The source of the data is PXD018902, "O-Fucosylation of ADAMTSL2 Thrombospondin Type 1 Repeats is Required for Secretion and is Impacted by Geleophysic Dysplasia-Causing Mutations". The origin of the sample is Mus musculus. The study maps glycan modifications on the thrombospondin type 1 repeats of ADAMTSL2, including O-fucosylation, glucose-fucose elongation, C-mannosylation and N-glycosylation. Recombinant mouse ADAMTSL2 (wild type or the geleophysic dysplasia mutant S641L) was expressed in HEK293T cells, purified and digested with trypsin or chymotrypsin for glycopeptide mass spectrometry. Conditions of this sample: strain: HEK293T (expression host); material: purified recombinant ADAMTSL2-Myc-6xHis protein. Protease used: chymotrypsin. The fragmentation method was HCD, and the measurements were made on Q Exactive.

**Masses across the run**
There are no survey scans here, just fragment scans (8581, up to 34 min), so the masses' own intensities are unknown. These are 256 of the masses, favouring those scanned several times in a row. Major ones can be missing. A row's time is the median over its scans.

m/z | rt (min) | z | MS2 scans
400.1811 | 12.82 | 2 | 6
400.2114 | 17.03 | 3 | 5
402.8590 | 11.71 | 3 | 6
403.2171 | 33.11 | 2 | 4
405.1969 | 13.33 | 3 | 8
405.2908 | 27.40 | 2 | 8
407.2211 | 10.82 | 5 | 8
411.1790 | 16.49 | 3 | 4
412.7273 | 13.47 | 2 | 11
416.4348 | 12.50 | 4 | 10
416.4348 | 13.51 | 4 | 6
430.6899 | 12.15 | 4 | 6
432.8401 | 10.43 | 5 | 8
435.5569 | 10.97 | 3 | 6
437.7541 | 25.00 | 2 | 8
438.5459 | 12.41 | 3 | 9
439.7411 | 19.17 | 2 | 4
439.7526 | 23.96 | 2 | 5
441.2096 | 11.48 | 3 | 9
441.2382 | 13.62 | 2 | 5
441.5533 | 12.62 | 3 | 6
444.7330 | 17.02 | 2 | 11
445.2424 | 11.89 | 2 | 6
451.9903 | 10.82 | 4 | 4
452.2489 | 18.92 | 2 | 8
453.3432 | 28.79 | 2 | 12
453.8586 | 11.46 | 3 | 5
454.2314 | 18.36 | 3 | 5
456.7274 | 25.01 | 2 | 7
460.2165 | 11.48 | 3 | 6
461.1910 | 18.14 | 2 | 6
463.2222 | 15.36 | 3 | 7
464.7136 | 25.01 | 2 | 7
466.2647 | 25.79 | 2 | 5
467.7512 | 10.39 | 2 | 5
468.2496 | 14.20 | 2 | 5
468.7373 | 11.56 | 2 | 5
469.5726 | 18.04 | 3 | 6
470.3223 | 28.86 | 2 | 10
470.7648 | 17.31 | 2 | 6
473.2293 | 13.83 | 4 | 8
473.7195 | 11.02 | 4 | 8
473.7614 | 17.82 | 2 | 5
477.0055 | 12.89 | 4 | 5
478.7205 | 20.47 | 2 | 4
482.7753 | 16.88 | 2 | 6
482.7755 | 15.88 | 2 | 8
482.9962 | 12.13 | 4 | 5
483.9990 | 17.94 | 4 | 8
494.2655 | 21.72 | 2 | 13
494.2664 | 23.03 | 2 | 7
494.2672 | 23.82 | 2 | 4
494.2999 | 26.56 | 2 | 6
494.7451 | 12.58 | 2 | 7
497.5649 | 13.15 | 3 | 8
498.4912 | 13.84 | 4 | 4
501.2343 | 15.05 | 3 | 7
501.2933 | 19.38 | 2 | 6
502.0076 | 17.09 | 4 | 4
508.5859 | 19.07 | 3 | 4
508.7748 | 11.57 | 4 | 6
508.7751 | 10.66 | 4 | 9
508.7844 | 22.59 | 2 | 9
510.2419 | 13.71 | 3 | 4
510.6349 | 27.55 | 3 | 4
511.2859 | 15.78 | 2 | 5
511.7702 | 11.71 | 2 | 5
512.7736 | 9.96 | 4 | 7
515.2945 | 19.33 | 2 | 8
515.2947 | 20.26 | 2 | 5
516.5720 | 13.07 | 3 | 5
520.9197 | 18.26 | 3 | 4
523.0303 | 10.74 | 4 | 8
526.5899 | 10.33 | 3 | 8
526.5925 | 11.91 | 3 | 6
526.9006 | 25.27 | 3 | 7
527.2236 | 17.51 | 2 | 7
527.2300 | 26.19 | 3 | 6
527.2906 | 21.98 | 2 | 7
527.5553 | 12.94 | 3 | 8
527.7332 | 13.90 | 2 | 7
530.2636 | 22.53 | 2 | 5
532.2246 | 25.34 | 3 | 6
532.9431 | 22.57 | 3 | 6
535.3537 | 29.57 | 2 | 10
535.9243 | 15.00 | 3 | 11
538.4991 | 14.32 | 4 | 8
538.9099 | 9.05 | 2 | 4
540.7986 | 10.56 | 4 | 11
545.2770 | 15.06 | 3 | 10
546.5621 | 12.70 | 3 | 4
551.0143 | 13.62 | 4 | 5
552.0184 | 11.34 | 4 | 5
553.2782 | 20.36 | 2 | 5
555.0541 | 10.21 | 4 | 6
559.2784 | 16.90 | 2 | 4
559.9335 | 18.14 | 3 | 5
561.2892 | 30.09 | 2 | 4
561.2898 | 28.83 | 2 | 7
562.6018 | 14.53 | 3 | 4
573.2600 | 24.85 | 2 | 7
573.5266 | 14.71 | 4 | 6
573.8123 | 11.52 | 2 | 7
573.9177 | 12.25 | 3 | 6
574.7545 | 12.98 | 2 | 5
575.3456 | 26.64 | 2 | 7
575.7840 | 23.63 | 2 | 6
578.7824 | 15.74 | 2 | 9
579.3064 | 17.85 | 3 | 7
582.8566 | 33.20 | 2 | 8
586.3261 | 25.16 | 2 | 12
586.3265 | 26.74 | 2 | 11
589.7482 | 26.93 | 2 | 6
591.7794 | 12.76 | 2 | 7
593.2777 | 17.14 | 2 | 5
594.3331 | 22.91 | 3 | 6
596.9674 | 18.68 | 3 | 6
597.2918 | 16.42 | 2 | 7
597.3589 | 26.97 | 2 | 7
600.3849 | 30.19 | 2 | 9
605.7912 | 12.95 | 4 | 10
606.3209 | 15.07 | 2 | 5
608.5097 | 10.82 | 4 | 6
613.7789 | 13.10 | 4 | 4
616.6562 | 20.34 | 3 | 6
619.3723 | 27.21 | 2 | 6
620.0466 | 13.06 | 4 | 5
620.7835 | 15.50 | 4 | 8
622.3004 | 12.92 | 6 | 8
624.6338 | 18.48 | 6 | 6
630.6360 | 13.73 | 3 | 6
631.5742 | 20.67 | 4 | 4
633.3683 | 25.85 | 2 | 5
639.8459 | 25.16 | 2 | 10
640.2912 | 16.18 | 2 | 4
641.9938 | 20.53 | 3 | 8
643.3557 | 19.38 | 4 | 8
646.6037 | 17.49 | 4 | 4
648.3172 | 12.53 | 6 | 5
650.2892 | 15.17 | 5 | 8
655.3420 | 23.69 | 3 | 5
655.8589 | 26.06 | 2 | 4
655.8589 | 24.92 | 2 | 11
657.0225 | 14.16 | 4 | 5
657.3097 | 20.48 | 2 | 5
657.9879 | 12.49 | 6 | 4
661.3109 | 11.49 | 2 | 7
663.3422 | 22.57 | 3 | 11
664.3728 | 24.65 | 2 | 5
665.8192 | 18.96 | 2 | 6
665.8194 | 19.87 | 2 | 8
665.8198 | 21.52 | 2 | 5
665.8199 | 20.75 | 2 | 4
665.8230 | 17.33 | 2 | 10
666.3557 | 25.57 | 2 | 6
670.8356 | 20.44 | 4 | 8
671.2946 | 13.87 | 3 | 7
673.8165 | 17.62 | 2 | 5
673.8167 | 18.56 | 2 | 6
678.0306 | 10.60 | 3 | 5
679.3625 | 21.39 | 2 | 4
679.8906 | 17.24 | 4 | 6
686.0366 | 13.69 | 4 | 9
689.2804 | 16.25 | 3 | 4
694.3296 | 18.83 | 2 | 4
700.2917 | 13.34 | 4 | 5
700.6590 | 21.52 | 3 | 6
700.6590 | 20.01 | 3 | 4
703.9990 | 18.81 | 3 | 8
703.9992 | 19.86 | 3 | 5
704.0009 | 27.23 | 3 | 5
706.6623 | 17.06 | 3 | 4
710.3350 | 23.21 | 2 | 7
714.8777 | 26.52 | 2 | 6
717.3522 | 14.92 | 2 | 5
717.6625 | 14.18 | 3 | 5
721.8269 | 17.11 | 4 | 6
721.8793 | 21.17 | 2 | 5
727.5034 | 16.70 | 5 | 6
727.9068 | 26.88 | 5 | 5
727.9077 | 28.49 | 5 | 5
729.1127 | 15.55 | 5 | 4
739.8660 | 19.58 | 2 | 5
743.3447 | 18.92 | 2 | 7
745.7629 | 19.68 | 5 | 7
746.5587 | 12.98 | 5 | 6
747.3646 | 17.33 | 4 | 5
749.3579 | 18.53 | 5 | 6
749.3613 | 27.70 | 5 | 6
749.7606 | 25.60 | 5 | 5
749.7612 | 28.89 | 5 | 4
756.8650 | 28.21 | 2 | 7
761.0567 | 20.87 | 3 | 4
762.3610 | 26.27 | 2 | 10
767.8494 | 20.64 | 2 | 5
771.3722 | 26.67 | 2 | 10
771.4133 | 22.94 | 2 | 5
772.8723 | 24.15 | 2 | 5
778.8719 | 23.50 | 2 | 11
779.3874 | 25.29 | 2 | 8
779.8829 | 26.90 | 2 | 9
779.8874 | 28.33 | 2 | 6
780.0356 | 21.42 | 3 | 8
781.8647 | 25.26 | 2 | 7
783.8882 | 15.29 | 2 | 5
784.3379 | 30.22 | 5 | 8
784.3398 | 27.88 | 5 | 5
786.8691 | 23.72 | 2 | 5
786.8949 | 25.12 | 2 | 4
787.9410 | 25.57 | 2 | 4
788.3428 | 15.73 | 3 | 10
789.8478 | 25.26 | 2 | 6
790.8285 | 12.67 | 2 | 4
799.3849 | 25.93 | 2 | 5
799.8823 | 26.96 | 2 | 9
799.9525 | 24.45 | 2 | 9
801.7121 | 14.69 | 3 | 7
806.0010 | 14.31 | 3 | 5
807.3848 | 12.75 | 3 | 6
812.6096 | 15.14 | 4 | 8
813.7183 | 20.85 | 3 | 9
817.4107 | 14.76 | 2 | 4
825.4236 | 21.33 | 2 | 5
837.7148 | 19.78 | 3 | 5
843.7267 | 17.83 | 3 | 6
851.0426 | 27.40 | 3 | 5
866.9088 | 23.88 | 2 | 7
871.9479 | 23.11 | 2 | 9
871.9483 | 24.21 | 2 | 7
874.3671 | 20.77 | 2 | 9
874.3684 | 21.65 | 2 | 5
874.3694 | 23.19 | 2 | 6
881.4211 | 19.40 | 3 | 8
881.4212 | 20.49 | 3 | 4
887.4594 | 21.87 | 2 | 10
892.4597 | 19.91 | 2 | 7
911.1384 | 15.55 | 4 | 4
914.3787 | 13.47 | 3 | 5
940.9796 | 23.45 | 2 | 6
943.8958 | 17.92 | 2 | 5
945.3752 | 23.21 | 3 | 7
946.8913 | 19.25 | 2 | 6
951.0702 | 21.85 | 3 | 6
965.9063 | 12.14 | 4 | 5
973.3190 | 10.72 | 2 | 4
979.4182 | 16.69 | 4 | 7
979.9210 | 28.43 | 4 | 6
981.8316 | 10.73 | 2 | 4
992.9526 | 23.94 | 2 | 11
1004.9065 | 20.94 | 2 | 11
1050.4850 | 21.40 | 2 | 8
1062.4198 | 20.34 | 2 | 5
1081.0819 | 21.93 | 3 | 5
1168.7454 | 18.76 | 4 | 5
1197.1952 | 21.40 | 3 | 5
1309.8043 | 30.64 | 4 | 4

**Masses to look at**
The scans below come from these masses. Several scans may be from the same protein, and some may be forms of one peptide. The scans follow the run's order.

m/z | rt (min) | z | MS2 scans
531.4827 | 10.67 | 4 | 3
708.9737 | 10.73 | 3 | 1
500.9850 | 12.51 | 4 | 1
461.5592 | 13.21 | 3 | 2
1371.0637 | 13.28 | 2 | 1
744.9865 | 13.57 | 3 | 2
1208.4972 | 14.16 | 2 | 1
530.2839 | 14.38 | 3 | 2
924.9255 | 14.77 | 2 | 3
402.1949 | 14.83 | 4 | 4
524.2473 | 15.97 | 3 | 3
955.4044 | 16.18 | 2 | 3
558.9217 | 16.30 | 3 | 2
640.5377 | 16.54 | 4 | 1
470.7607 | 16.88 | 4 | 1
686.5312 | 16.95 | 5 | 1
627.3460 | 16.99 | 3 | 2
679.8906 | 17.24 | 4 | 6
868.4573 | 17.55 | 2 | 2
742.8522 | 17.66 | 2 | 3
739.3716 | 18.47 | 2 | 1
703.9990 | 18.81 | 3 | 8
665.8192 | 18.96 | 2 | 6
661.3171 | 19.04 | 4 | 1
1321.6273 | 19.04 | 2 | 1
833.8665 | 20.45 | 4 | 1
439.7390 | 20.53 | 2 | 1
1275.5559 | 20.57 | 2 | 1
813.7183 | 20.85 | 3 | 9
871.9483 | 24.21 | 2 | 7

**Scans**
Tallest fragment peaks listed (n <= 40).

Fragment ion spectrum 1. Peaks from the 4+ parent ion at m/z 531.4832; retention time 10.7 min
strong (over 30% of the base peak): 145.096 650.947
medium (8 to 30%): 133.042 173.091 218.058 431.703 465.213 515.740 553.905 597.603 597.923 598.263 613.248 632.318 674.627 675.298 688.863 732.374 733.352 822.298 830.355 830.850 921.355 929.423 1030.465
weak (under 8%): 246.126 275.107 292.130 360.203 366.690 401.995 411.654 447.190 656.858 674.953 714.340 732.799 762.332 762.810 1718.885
Rank 1: TAC[+57.0215]SRSC[+57.0215]GGGVTSQERHC[+57.0215]L
Conf.: 90%
From: ADAMTS-like protein 2 (Adamtsl2, Q7TSK7)
Peak annotations:
292.130  y2
714.340  y5
929.423  y7
465.213  y7++
1030.465  y8
515.740  y8++
597.603  y16+++
650.947  y17+++
674.627  y18+++
173.091  b2
145.096  a2
218.058  internal C[+57.0215]G
133.042  imm(C(cam))

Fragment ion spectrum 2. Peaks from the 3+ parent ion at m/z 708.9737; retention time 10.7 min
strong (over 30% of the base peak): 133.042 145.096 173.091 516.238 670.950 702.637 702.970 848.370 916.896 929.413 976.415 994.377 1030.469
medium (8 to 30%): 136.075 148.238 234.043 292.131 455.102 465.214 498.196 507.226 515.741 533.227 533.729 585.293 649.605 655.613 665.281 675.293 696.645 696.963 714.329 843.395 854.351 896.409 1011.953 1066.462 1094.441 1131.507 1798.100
Rank 1: TAC[+57.0215]SRSC[+57.0215]GGGVTSQERHC[+57.0215]L selected as M+2
Conf.: 90%
From: ADAMTS-like protein 2 (Adamtsl2, Q7TSK7)
Peak annotations:
292.131  y2
585.293  y4
714.329  y5
929.413  y7
465.214  y7++
1030.469  y8
515.741  y8++
173.091  b2
994.377  b10
507.226  y8-NH3++
145.096  a2
702.637  precursor-NH3+++
133.042  imm(C(cam))
516.238  y8++ isotope
702.970  precursor-NH3+++ isotope

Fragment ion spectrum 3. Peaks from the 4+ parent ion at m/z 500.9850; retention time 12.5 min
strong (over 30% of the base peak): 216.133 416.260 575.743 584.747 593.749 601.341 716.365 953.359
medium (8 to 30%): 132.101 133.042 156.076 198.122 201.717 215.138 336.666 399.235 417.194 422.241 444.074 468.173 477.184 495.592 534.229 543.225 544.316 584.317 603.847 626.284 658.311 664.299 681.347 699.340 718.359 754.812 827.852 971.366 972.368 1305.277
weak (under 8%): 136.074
Rank 1: SKPC[+57.0215]DLHC[+57.0215]STVDGQRQL
Conf.: 99%
From: ADAMTS-like protein 2 (Adamtsl2, Q7TSK7)
Peak annotations:
132.101  y1
416.260  y3
544.316  y4
601.341  y5
716.365  y6
216.133  b2
543.225  b9++
593.749  b10++
399.235  y3-NH3
584.317  y5-NH3
699.340  y6-NH3
198.122  b2-H2O
584.747  b10-H2O++
133.042  imm(C(cam))

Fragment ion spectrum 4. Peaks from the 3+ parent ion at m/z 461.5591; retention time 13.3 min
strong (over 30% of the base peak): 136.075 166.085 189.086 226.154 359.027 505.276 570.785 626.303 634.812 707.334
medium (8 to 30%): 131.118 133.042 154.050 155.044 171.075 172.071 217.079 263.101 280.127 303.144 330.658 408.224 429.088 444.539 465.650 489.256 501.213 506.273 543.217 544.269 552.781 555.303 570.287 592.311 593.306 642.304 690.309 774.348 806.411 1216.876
Rank 1: NGNYKVDSPKNF
Conf.: 99%
From: ADAMTS-like protein 2 (Adamtsl2, Q7TSK7)
Peak annotations:
166.085  y1
280.127  y2
408.224  y3
505.276  y4
592.311  y5
707.334  y6
806.411  y7
634.812  y11++
172.071  b2
263.101  y2-NH3
690.309  y6-NH3
626.303  y11-NH3++
155.044  b2-NH3
774.348  b7-NH3
226.154  internal PK
136.075  imm(Y)

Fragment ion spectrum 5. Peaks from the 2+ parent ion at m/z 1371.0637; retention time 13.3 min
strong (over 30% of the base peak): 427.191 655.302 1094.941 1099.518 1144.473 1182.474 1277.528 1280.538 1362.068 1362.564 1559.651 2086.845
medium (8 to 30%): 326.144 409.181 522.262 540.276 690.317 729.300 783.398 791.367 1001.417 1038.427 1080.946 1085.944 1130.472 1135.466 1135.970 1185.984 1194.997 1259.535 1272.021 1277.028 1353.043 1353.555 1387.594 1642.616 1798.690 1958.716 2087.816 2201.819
Rank 1: STHTLDKC[+57.0215]GVC[+57.0215]QGDGSSC[+57.0215]THVTGNY
Conf.: 99%
From: ADAMTS-like protein 2 (Adamtsl2, Q7TSK7)
Peak annotations:
690.317  y6
791.367  y7
1038.427  y9
1182.474  y11
1642.616  y15
1798.690  y17
1958.716  y18
2086.845  y19
1277.028  y23++
326.144  b3
427.191  b4
540.276  b5
655.302  b6
783.398  b7
1099.518  b10
1259.535  b11
1387.594  b12
1559.651  b14
1094.941  b20++
1144.473  b21++
1194.997  b22++
1280.538  b24++
409.181  b4-H2O
522.262  b5-H2O
1085.944  b20-H2O++
1135.466  b21-H2O++
1135.970  b21-NH3++
1185.984  b22-H2O++
1272.021  b24-NH3++
1362.068  precursor-H2O++
1362.564  precursor-NH3++
1277.528  y23++ isotope

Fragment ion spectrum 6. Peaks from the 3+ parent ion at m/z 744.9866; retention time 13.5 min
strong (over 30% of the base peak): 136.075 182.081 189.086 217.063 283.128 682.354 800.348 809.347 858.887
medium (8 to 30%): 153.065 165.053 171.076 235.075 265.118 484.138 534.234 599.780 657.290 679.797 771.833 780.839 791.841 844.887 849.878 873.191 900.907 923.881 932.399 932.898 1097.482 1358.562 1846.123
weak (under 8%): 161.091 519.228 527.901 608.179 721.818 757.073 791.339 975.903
Rank 1: KLSSHEPC[+57.0215]SATC[+57.0215]TTGVM[+15.9949]STY
Conf.: 90%
From: ADAMTS-like protein 2 (Adamtsl2, Q7TSK7)
Peak annotations:
182.081  y1
283.128  y2
682.354  b6
599.780  b11++
1358.562  b12
679.797  b12++
780.839  b14++
809.347  b15++
858.887  b16++
932.399  b17++
975.903  b18++
265.118  y2-H2O
721.818  b13-NH3++
771.833  b14-H2O++
800.348  b15-H2O++
849.878  b16-H2O++
923.881  b17-NH3++
161.091  internal ST-CO
171.076  internal ST-H2O
189.086  internal ST
217.063  internal M[+15.9949]S-H2O
235.075  internal M[+15.9949]S
136.075  imm(Y)
932.898  b17++ isotope

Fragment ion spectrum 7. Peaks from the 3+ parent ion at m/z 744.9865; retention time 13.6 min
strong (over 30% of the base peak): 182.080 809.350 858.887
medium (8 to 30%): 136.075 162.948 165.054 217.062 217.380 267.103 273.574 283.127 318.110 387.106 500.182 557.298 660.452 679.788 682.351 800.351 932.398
The same precursor as scan 6 and at about the same time. Recurring here: scan 6's b6, b12++, b15++, b16++, b17++, y1 and y2.
Rank 1: KLSSHEPC[+57.0215]SATC[+57.0215]TTGVM[+15.9949]STY
Conf.: 90%
From: ADAMTS-like protein 2 (Adamtsl2, Q7TSK7)
Peak annotations:
182.080  y1
283.127  y2
682.351  b6
679.788  b12++
809.350  b15++
858.887  b16++
932.398  b17++
800.351  b15-H2O++
136.075  imm(Y)

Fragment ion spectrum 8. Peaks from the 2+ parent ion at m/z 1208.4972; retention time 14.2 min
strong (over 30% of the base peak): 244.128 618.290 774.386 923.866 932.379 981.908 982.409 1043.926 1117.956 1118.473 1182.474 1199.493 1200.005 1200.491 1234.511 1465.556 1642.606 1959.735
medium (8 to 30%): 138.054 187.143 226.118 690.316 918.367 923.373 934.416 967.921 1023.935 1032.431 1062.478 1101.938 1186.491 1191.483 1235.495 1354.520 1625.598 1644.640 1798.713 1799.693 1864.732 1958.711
Against scan 5, the neutral mass is about 325.13 Da lighter. Recurring here: scan 5's y6, y11, y15, y17 and y18. Shifted by that mass, divided by the ion's charge: that scan's b10 to 774.386 (b7 here), b11 to 934.416 (b8 here), b12 to 1062.478 (b9 here), b14 to 1234.511 (b11 here), b20++ to 932.379 (b17++ here).
Rank 1: TLDKC[+57.0215]GVC[+57.0215]QGDGSSC[+57.0215]THVTGNY
Conf.: 99%
From: ADAMTS-like protein 2 (Adamtsl2, Q7TSK7)
Peak annotations:
690.316  y6
1182.474  y11
1354.520  y13
1642.606  y15
1798.713  y17
1958.711  y18
1043.926  y19++
618.290  b5
774.386  b7
934.416  b8
1062.478  b9
1234.511  b11
932.379  b17++
981.908  b18++
1032.431  b19++
1117.956  b21++
1465.556  y14-NH3
1625.598  y15-NH3
923.373  b17-H2O++
923.866  b17-NH3++
1023.935  b19-NH3++
187.143  a2
1199.493  precursor-H2O++
1200.005  precursor-NH3++
244.128  internal DK
982.409  b18++ isotope

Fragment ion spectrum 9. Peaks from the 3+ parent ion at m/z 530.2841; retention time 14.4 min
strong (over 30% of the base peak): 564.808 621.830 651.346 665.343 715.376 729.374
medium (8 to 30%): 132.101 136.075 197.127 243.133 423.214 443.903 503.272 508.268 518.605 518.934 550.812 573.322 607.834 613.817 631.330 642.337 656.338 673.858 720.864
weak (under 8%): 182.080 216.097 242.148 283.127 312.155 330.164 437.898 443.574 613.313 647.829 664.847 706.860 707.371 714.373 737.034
Rank 1: RQTSSERLGLNSQL
Conf.: 99%
From: ADAMTS-like protein 2 (Adamtsl2, Q7TSK7)
Peak annotations:
132.101  y1
423.214  b7++
508.268  b9++
564.808  b10++
621.830  b11++
665.343  b12++
729.374  b13++
242.148  y2-H2O
243.133  y2-NH3
330.164  y3-NH3
613.313  b11-NH3++
656.338  b12-H2O++
720.864  b13-NH3++
216.097  internal SQ
613.817  b11-NH3++ isotope

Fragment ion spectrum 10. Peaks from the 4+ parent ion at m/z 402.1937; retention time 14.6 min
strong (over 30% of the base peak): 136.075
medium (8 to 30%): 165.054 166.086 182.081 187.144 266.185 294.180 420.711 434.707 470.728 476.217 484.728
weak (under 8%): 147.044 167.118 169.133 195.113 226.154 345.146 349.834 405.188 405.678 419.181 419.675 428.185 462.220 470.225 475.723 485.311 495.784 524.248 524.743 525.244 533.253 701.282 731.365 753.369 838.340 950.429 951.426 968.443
Rank 1: QSPHMHHLPPVYY
Conf.: 90%
From: ADAMTS-like protein 2 (Adamtsl2, Q7TSK7)
Peak annotations:
182.081  y1
345.146  y2
428.185  b7++
968.443  b8
484.728  b8++
533.253  b9++
701.282  b6-NH3
838.340  b7-NH3
419.181  b7-H2O++
419.675  b7-NH3++
950.429  b8-H2O
951.426  b8-NH3
475.723  b8-H2O++
476.217  b8-NH3++
524.248  b9-H2O++
524.743  b9-NH3++
167.118  internal PP-CO
195.113  internal PP
294.180  internal PPV
136.075  imm(Y)
525.244  b9-NH3++ isotope

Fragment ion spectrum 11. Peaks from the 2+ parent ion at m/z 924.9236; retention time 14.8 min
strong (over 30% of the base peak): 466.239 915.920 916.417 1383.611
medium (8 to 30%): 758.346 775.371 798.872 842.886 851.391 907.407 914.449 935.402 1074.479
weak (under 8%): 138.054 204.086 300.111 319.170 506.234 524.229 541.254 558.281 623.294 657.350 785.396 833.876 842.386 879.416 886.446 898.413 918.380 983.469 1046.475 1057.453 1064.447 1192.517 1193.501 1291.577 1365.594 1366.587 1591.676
Rank 1: QLC[+57.0215]RVQEC[+57.0215]PPDGRSF
Conf.: 99%
From: ADAMTS-like protein 2 (Adamtsl2, Q7TSK7)
Peak annotations:
466.239  y4
775.371  y7
935.402  y8
1064.447  y9
1291.577  y11
558.281  b4
657.350  b5
914.449  b7
1074.479  b8
1383.611  b11
798.872  b13++
842.386  b14++
758.346  y7-NH3
918.380  y8-NH3
541.254  b4-NH3
1057.453  b8-NH3
1365.594  b11-H2O
1366.587  b11-NH3
833.876  b14-NH3++
915.920  precursor-H2O++
916.417  precursor-NH3++
842.886  b14++ isotope

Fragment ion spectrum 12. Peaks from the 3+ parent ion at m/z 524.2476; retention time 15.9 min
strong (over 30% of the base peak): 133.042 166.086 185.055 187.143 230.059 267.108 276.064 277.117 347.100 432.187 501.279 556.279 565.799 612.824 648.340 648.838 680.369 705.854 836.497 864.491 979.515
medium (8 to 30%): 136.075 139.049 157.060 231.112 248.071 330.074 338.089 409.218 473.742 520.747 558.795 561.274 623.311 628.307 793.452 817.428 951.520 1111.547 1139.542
Rank 1: C[+57.0215]DALTRPEPVHEF
Conf.: 99%
From: ADAMTS-like protein 2 (Adamtsl2, Q7TSK7)
Peak annotations:
166.086  y1
432.187  y3
628.307  y5
1111.547  y9
556.279  y9++
612.824  y10++
648.340  y11++
705.854  y12++
276.064  b2
347.100  b3
520.747  b9++
1139.542  b10
277.117  y2-H2O
561.274  b10-H2O++
133.042  a1
248.071  a2
267.108  internal HE
648.838  y11++ isotope

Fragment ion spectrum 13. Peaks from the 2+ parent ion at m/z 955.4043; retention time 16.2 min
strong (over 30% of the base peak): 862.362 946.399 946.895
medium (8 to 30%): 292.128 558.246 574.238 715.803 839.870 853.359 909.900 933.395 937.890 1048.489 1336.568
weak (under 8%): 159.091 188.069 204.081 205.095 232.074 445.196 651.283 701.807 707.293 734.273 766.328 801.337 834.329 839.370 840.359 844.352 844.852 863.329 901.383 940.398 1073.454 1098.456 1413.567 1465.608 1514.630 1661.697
Rank 1: C[+57.0215]AGREC[+57.0215]QPRWETSSW
Conf.: 99%
From: ADAMTS-like protein 2 (Adamtsl2, Q7TSK7)
Peak annotations:
205.095  y1
292.128  y2
1048.489  y8
1336.568  y10
1465.608  y11
839.870  y13++
232.074  b2
445.196  b4
574.238  b5
734.273  b6
558.246  b9++
651.283  b10++
715.803  b11++
766.328  b12++
853.359  b14++
1661.697  y13-NH3
1098.456  b9-NH3
1413.567  b11-NH3
707.293  b11-NH3++
1514.630  b12-NH3
801.337  b13-NH3++
844.352  b14-H2O++
844.852  b14-NH3++
204.081  a2
946.399  precursor-H2O++
946.895  precursor-NH3++
159.091  imm(W)

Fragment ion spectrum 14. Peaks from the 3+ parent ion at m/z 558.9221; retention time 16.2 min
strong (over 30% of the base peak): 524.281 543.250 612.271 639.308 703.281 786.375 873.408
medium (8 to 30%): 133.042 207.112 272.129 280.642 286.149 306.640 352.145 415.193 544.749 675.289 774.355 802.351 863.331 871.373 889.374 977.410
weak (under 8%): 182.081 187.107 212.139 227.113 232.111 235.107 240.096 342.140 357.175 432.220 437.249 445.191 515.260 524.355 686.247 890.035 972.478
Rank 1: REEQC[+57.0215]VSFN[+0.9840]SRVY
Conf.: 99%
From: ADAMTS-like protein 2 (Adamtsl2, Q7TSK7)
Peak annotations:
182.081  y1
437.249  y3
524.281  y4
639.308  y5
786.375  y6
873.408  y7
972.478  y8
286.149  b2
415.193  b3
543.250  b4
272.129  b4++
703.281  b5
352.145  b5++
802.351  b6
889.374  b7
445.191  b7++
686.247  b5-NH3
871.373  b7-H2O
675.289  a5
774.355  a6
187.107  internal VS
207.112  internal SF-CO
235.107  internal SF
133.042  imm(C(cam))

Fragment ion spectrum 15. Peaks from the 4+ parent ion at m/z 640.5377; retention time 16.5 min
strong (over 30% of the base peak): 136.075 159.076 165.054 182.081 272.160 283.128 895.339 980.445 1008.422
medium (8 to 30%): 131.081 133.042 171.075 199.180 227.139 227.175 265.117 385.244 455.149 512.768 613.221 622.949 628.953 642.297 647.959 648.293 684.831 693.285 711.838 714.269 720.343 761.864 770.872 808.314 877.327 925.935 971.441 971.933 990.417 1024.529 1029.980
Rank 1: RWKLSSHEPC[+57.0215]SATC[+57.0215]TTGVMSTY
Conf.: 90%
From: ADAMTS-like protein 2 (Adamtsl2, Q7TSK7)
Peak annotations:
182.081  y1
283.128  y2
1024.529  b8
512.768  b8++
684.831  b11++
720.343  b12++
770.872  b13++
980.445  b17++
1029.980  b18++
265.117  y2-H2O
227.139  b3-H2O++
711.838  b12-NH3++
761.864  b13-H2O++
971.441  b17-H2O++
971.933  b17-NH3++
131.081  internal SA-CO
159.076  internal SA
133.042  imm(C(cam))
136.075  imm(Y)

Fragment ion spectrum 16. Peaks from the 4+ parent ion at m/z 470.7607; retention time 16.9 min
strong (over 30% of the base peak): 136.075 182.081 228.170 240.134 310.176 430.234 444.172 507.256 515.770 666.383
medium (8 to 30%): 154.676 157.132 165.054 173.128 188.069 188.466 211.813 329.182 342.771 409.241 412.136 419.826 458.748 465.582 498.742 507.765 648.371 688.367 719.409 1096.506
Rank 1: KVDSPKNFNIAGTVVKY
Conf.: 99%
From: ADAMTS-like protein 2 (Adamtsl2, Q7TSK7)
Peak annotations:
182.081  y1
310.176  y2
409.241  y3
666.383  y6
228.170  b2
430.234  b4
458.748  b8++
515.770  b9++
648.371  y6-H2O
719.409  y7-H2O
507.256  b9-NH3++
329.182  internal AGTV
136.075  imm(Y)

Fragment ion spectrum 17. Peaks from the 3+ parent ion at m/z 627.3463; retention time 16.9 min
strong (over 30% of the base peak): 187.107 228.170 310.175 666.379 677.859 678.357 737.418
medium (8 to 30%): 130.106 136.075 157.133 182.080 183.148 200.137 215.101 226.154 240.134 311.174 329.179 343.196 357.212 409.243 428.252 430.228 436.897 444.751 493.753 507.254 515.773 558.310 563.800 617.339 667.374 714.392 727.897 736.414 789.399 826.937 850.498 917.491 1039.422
Same neutral mass as scan 16, at another charge and at about the same time. Shared peaks include that scan's b2, b4, b9++, y1, y2, y3 and y6.
Rank 1: KVDSPKNFNIAGTVVKY
Conf.: 98%
From: ADAMTS-like protein 2 (Adamtsl2, Q7TSK7)
Peak annotations:
182.080  y1
310.175  y2
409.243  y3
666.379  y6
737.418  y7
850.498  y8
826.937  y15++
228.170  b2
343.196  b3
430.228  b4
515.773  b9++
507.254  b9-NH3++
563.800  b10-NH3++
677.859  b13-H2O++
187.107  internal VD-CO
215.101  internal VD
226.154  internal PK
329.179  internal AGTV
357.212  internal GTVV
714.392  internal PKNFNI
136.075  imm(Y)
678.357  b13-H2O++ isotope

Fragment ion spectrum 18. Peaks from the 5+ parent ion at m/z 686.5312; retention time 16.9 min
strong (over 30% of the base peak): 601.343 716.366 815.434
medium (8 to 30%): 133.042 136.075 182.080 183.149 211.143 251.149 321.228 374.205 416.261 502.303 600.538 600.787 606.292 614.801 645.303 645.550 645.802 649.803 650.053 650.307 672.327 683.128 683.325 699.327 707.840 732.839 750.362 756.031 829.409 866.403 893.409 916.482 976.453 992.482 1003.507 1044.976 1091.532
Compared with scan 3, this peptide measures about 1427.71 Da heavier. The peaks in common include that scan's y3, y5 and y6.
Rank 1: KPLYPDDYVHISSKPC[+57.0215]DLHC[+57.0215]STVDGQRQL
Conf.: 90%
From: ADAMTS-like protein 2 (Adamtsl2, Q7TSK7)
Peak annotations:
416.261  y3
601.343  y5
716.366  y6
815.434  y7
916.482  y8
1003.507  y9
893.409  y15++
976.453  y25+++
502.303  b4
829.409  b7
992.482  b8
1091.532  b9
614.801  b10++
756.031  b19+++
321.228  b3-H2O
606.292  b10-NH3++
683.128  precursor-NH3^5
183.149  internal PL-CO
211.143  internal PL
251.149  internal HI
374.205  internal PLY
133.042  imm(C(cam))
136.075  imm(Y)
683.325  precursor-NH3^5 isotope

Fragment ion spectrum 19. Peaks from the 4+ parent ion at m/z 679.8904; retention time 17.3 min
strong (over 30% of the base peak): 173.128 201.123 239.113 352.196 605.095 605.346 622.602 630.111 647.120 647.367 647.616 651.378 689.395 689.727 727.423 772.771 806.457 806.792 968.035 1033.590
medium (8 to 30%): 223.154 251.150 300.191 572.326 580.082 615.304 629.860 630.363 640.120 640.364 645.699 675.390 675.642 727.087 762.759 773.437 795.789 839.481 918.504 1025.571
Rank 1: SLVTHIPAGARDIQIVERKKSADVL
Conf.: 60%
From: ADAMTS-like protein 2 (Adamtsl2, Q7TSK7), if the peptide is right
Peak annotations:
1033.590  y19++
689.395  y19+++
727.087  y20+++
772.771  y21+++
806.457  y22+++
605.095  y22++++
839.481  y23+++
629.860  y23++++
201.123  b2
300.191  b3
651.378  b6
173.128  a2
675.390  precursor-H2O++++
675.642  precursor-NH3++++
352.196  internal THI
605.346  y22++++ isotope
630.111  y23++++ isotope
630.363  y23++++ 2nd isotope
689.727  y19+++ isotope
727.423  y20+++ isotope
806.792  y22+++ isotope

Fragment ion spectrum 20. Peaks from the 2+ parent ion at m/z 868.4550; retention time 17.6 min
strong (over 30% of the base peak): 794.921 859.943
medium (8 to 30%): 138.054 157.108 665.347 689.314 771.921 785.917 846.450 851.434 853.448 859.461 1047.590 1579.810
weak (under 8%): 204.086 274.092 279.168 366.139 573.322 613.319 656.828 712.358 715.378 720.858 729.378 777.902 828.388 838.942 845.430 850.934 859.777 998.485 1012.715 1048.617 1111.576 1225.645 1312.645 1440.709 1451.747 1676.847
Against scan 9, the neutral mass is about 147.06 Da heavier. Shared peaks include scan 9's b12++ and b13++. Shifted by that mass: that scan's y1 to 279.168 (y2 here).
Rank 1: RQTSSERLGLNSQLF
Conf.: 99%
From: ADAMTS-like protein 2 (Adamtsl2, Q7TSK7)
Peak annotations:
279.168  y2
1047.590  y9
1451.747  y13
1579.810  y14
689.314  b6
845.430  b7
665.347  b12++
729.378  b13++
785.917  b14++
828.388  b7-NH3
998.485  b9-NH3
1111.576  b10-NH3
1225.645  b11-NH3
613.319  b11-NH3++
1312.645  b12-NH3
656.828  b12-NH3++
1440.709  b13-NH3
720.858  b13-NH3++
859.461  precursor-H2O++
859.943  precursor-NH3++

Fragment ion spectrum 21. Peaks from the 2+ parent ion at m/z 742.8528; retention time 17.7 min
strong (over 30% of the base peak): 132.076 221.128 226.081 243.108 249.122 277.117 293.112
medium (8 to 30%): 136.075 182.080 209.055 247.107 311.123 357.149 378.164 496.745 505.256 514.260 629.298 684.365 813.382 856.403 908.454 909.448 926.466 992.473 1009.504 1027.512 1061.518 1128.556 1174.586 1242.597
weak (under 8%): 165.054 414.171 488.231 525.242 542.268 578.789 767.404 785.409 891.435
Rank 1: NQNGKSPSITFEY
Conf.: 99%
From: ADAMTS-like protein 2 (Adamtsl2, Q7TSK7)
Peak annotations:
182.080  y1
311.123  y2
856.403  y7
1128.556  y10
1242.597  y11
243.108  b2
357.149  b3
414.171  b4
542.268  b5
629.298  b6
813.382  b8
926.466  b9
1027.512  b10
514.260  b10++
1174.586  b11
293.112  y2-H2O
226.081  b2-NH3
525.242  b5-NH3
908.454  b9-H2O
909.448  b9-NH3
1009.504  b10-H2O
505.256  b10-H2O++
578.789  b11-H2O++
221.128  internal TF-CO
249.122  internal TF
277.117  internal FE
378.164  internal TFE
136.075  imm(Y)

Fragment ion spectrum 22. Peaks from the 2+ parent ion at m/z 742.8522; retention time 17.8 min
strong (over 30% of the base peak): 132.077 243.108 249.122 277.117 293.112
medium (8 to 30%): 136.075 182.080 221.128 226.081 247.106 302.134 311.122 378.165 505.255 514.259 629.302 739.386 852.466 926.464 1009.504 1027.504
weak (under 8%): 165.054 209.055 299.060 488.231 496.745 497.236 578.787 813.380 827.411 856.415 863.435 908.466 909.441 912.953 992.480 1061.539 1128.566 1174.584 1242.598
Same precursor as scan 21 and at about the same time. The peaks in common include that scan's b10, b10++, b11, y1, y2, y7, y10 and y11.
Rank 1: NQNGKSPSITFEY
Conf.: 99%
From: ADAMTS-like protein 2 (Adamtsl2, Q7TSK7)
Peak annotations:
182.080  y1
311.122  y2
856.415  y7
1128.566  y10
1242.598  y11
243.108  b2
629.302  b6
813.380  b8
926.464  b9
1027.504  b10
514.259  b10++
1174.584  b11
293.112  y2-H2O
226.081  b2-NH3
908.466  b9-H2O
909.441  b9-NH3
1009.504  b10-H2O
505.255  b10-H2O++
578.787  b11-H2O++
221.128  internal TF-CO
249.122  internal TF
277.117  internal FE
378.165  internal TFE
136.075  imm(Y)

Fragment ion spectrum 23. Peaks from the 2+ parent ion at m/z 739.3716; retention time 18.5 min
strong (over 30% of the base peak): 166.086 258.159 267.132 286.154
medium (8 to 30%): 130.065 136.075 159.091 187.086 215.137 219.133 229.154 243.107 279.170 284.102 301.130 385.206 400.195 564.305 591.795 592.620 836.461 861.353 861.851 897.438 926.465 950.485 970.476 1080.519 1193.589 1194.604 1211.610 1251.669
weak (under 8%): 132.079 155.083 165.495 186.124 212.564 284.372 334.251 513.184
Rank 1: VWNQNGKSPSITF
Conf.: 99%
From: ADAMTS-like protein 2 (Adamtsl2, Q7TSK7)
Peak annotations:
166.086  y1
267.132  y2
564.305  y5
950.485  y9
286.154  b2
400.195  b3
1211.610  b11
1080.519  b10-H2O
1193.589  b11-H2O
258.159  a2
186.124  internal GK
215.137  internal IT
243.107  internal NQ
301.130  internal WN
385.206  internal SPSI
159.091  imm(W)

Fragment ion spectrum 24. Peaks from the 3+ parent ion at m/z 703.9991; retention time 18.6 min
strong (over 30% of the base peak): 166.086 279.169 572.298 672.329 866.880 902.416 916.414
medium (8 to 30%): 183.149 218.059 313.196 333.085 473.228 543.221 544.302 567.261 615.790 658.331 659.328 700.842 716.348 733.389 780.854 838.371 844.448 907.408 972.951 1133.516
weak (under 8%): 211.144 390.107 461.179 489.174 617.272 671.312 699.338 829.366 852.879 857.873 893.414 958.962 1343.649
Rank 1: RGVC[+57.0215]VSGKC[+57.0215]EPIGC[+57.0215]DGVLF
Conf.: 99%
From: ADAMTS-like protein 2 (Adamtsl2, Q7TSK7)
Peak annotations:
166.086  y1
279.169  y2
313.196  b3
473.228  b4
572.298  b5
659.328  b6
716.348  b7
844.448  b8
1133.516  b10
567.261  b10++
615.790  b11++
1343.649  b12
672.329  b12++
700.842  b13++
780.854  b14++
838.371  b15++
866.880  b16++
916.414  b17++
972.951  b18++
829.366  b15-H2O++
857.873  b16-H2O++
907.408  b17-H2O++
544.302  a5
183.149  internal PI-CO
211.144  internal PI
218.059  internal GC[+57.0215]
333.085  internal GC[+57.0215]D
390.107  internal GC[+57.0215]DG
543.221  internal PIGC[+57.0215]D

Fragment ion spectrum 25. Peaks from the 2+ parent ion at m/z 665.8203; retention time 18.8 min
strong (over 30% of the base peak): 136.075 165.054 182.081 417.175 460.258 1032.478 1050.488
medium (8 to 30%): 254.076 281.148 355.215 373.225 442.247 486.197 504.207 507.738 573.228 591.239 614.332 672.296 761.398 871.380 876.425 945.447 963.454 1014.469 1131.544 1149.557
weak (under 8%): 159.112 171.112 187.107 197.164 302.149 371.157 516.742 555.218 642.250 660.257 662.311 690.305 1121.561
Rank 1: KMLSPGFDSSVY
Conf.: 99%
From: ADAMTS-like protein 2 (Adamtsl2, Q7TSK7)
Peak annotations:
182.081  y1
281.148  y2
871.380  y8
373.225  b3
460.258  b4
614.332  b6
761.398  b7
876.425  b8
963.454  b9
1050.488  b10
1149.557  b11
355.215  b3-H2O
442.247  b4-H2O
945.447  b9-H2O
1032.478  b10-H2O
516.742  b10-H2O++
1131.544  b11-H2O
1121.561  a11
159.112  internal SV-CO
187.107  internal SV
302.149  internal PGF
417.175  internal PGFD
504.207  internal PGFDS
591.239  internal PGFDSS
136.075  imm(Y)

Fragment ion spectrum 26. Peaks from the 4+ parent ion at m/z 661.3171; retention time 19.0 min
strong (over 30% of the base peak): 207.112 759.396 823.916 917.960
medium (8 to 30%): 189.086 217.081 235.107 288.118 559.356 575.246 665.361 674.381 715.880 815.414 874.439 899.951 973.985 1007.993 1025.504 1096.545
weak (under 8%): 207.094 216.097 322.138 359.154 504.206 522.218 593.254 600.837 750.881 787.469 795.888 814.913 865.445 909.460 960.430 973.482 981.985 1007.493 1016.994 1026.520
Rank 1: SFSEAASQSTESTERQELDSARLL
Conf.: 99%
From: ADAMTS-like protein 2 (Adamtsl2, Q7TSK7)
Peak annotations:
559.356  y5
674.381  y6
787.469  y7
600.837  y10++
665.361  y11++
715.880  y12++
759.396  y13++
823.916  y14++
874.439  y15++
917.960  y16++
981.985  y17++
1025.504  y18++
1096.545  y20++
235.107  b2
322.138  b3
522.218  b5
593.254  b6
750.881  y13-NH3++
814.913  y14-H2O++
815.414  y14-NH3++
865.445  y15-H2O++
973.482  y17-NH3++
1016.994  y18-NH3++
504.206  b5-H2O
575.246  b6-H2O
207.112  a2
189.086  internal ST
216.097  internal SQ
217.081  internal SE
288.118  internal SEA
359.154  internal SEAA
973.985  y17-NH3++ isotope

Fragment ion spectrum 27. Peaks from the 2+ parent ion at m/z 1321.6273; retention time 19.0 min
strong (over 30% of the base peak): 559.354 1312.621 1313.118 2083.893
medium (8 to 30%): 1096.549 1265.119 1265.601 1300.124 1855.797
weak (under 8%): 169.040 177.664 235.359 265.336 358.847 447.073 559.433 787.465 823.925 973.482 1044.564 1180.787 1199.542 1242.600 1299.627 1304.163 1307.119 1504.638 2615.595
Same neutral mass as scan 26, at another charge and at about the same time. The peaks in common include scan 26's y5, y7, y14++ and y20++.
Rank 1: SFSEAASQSTESTERQELDSARLL
Conf.: 90%
From: ADAMTS-like protein 2 (Adamtsl2, Q7TSK7)
Peak annotations:
559.354  y5
787.465  y7
1044.564  y9
823.925  y14++
1096.549  y20++
1855.797  b17
2083.893  b19
1199.542  b22++
973.482  y17-NH3++
1312.621  precursor-H2O++
1313.118  precursor-NH3++

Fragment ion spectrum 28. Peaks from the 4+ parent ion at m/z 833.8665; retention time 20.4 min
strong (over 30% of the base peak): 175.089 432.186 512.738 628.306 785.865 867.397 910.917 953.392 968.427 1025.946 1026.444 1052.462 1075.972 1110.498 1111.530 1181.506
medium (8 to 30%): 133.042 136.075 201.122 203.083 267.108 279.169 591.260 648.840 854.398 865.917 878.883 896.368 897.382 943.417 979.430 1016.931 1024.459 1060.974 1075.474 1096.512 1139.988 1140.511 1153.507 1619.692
Rank 1: AMC[+57.0215]VRYDGVEVDDSYC[+57.0215]DALTRPEPVHEF selected as M+2
Conf.: 90%
From: ADAMTS-like protein 2 (Adamtsl2, Q7TSK7)
Peak annotations:
432.186  y3
628.306  y5
854.398  y7
785.865  y13++
867.397  y14++
910.917  y15++
968.427  y16++
1025.946  y17++
1075.474  y18++
1139.988  y19++
203.083  b2
896.368  b7
953.392  b8
1052.462  b9
1181.506  b10
591.260  b10++
1016.931  y17-H2O++
175.089  a2
1024.459  a9
1153.507  a10
267.108  internal HE
133.042  imm(C(cam))
136.075  imm(Y)
1026.444  y17++ isotope
1075.972  y18++ isotope

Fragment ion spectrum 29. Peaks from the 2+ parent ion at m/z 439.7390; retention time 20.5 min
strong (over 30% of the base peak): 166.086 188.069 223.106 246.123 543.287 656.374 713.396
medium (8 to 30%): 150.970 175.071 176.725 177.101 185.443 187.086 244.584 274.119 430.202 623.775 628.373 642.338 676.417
Rank 1: DSARLLGF
Conf.: 99%
From: ADAMTS-like protein 2 (Adamtsl2, Q7TSK7)
Peak annotations:
166.086  y1
223.106  y2
676.417  y6
430.202  b4
543.287  b5
656.374  b6
713.396  b7
175.071  a2
628.373  a6

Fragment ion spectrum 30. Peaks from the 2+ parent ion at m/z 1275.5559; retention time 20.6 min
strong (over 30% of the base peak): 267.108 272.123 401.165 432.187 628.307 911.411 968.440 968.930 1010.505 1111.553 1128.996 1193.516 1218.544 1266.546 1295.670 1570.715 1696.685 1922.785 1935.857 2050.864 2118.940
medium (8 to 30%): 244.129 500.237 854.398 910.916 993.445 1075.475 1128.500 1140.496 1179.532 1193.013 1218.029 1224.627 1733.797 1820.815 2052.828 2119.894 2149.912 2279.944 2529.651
Relative to scan 12, this peptide measures about 979.38 Da heavier. The peaks in common include scan 12's y3, y5 and y9. Moved by the same mass: that scan's b10 to 2118.940 (b19 here).
Rank 1: DGVEVDDSYC[+57.0215]DALTRPEPVHEF
Conf.: 99%
From: ADAMTS-like protein 2 (Adamtsl2, Q7TSK7)
Peak annotations:
432.187  y3
628.307  y5
854.398  y7
1010.505  y8
1111.553  y9
1224.627  y10
1295.670  y11
1570.715  y13
1733.797  y14
1820.815  y15
910.916  y15++
1935.857  y16
968.440  y16++
2050.864  y17
2149.912  y18
1075.475  y18++
1218.029  y21++
272.123  b3
401.165  b4
500.237  b5
1696.685  b15
1922.785  b17
2118.940  b19
1128.500  b20++
1193.013  b21++
244.129  a3
1266.546  precursor-H2O++
267.108  internal HE

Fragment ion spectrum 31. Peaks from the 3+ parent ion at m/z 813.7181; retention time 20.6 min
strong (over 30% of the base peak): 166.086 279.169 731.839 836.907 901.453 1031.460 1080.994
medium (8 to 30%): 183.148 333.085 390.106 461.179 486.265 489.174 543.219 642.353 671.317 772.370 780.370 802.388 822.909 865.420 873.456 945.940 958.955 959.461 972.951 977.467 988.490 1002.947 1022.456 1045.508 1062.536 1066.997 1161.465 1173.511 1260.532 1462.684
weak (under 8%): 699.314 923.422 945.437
Compared with scan 24, this peptide measures about 329.16 Da heavier. Recurring here: scan 24's y1 and y2. Shifted by that mass: scan 24's b3 to 642.353 (b6 here), b4 to 802.388 (b7 here), b5 to 901.453 (b8 here), b6 to 988.490 (b9 here), b7 to 1045.508 (b10 here).
Rank 1: TDLRGVC[+57.0215]VSGKC[+57.0215]EPIGC[+57.0215]DGVLF
Conf.: 99%
From: ADAMTS-like protein 2 (Adamtsl2, Q7TSK7)
Peak annotations:
166.086  y1
279.169  y2
977.467  y9
486.265  b4
642.353  b6
802.388  b7
901.453  b8
988.490  b9
1045.508  b10
1462.684  b13
731.839  b13++
780.370  b14++
836.907  b15++
865.420  b16++
945.437  b17++
1002.947  b18++
1031.460  b19++
1080.994  b20++
959.461  y9-H2O
1022.456  b19-H2O++
873.456  a8
333.085  internal GC[+57.0215]D
390.106  internal GC[+57.0215]DG
543.219  internal PIGC[+57.0215]D
945.940  b17++ isotope

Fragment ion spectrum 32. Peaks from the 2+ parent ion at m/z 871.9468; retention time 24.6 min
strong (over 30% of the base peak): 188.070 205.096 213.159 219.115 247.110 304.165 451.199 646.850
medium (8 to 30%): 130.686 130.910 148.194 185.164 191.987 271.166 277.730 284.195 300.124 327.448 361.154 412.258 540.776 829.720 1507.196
Rank 1: IVAQGPTNQGLNVM[+15.9949]VW
Conf.: 90%
From: ADAMTS-like protein 2 (Adamtsl2, Q7TSK7)
Peak annotations:
205.096  y1
304.165  y2
451.199  y3
213.159  b2
284.195  b3
412.258  b4
185.164  a2
219.115  internal VM[+15.9949]-CO
247.110  internal VM[+15.9949]
361.154  internal NVM[+15.9949]

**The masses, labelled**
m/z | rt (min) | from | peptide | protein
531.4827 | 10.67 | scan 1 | TAC[+57.0215]SRSC[+57.0215]GGGVTSQERHC[+57.0215]L | Adamtsl2
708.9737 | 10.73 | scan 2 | TAC[+57.0215]SRSC[+57.0215]GGGVTSQERHC[+57.0215]L selected as M+2 | Adamtsl2
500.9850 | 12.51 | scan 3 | SKPC[+57.0215]DLHC[+57.0215]STVDGQRQL | Adamtsl2
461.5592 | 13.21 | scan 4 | NGNYKVDSPKNF | Adamtsl2
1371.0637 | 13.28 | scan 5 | STHTLDKC[+57.0215]GVC[+57.0215]QGDGSSC[+57.0215]THVTGNY | Adamtsl2
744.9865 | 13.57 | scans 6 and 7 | KLSSHEPC[+57.0215]SATC[+57.0215]TTGVM[+15.9949]STY | Adamtsl2
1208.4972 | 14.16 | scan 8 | TLDKC[+57.0215]GVC[+57.0215]QGDGSSC[+57.0215]THVTGNY | Adamtsl2
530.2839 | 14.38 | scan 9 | RQTSSERLGLNSQL | Adamtsl2
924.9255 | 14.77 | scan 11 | QLC[+57.0215]RVQEC[+57.0215]PPDGRSF | Adamtsl2
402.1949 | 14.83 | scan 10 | QSPHMHHLPPVYY | Adamtsl2
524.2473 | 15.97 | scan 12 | C[+57.0215]DALTRPEPVHEF | Adamtsl2
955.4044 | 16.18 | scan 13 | C[+57.0215]AGREC[+57.0215]QPRWETSSW | Adamtsl2
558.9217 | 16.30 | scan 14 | REEQC[+57.0215]VSFN[+0.9840]SRVY | Adamtsl2
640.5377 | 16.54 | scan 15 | RWKLSSHEPC[+57.0215]SATC[+57.0215]TTGVMSTY | Adamtsl2
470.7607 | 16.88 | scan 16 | KVDSPKNFNIAGTVVKY | Adamtsl2
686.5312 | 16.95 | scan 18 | KPLYPDDYVHISSKPC[+57.0215]DLHC[+57.0215]STVDGQRQL | Adamtsl2
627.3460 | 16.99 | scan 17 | KVDSPKNFNIAGTVVKY | Adamtsl2
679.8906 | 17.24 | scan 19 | SLVTHIPAGARDIQIVERKKSADVL (uncertain) | Adamtsl2, if the peptide is right
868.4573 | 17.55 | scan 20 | RQTSSERLGLNSQLF | Adamtsl2
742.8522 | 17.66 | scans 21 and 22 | NQNGKSPSITFEY | Adamtsl2
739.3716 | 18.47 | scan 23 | VWNQNGKSPSITF | Adamtsl2
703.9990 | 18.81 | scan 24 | RGVC[+57.0215]VSGKC[+57.0215]EPIGC[+57.0215]DGVLF | Adamtsl2
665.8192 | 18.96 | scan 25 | KMLSPGFDSSVY | Adamtsl2
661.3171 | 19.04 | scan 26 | SFSEAASQSTESTERQELDSARLL | Adamtsl2
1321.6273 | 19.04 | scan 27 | SFSEAASQSTESTERQELDSARLL | Adamtsl2
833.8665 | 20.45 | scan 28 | AMC[+57.0215]VRYDGVEVDDSYC[+57.0215]DALTRPEPVHEF selected as M+2 | Adamtsl2
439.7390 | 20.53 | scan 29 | DSARLLGF | Adamtsl2
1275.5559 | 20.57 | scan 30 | DGVEVDDSYC[+57.0215]DALTRPEPVHEF | Adamtsl2
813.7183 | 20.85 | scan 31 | TDLRGVC[+57.0215]VSGKC[+57.0215]EPIGC[+57.0215]DGVLF | Adamtsl2
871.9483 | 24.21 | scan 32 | IVAQGPTNQGLNVM[+15.9949]VW | Adamtsl2

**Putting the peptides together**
- Scans 1, 2, 3, 4, 5, 6, 7, 8, 9, 10, 11, 12, 13, 14, 15, 16, 17, 18, 20, 21, 22, 23, 24, 25, 26, 27, 28, 29, 30, 31 and 32: 26 peptides of ADAMTS-like protein 2 (Adamtsl2, Q7TSK7). These scans cover residues 57-75, 98-125, 133-161, 174-220, 266-286, 300-328, 332-370, 379-393, 573-637 and 657-668 of its 957 residues. Scan 19 may belong here too.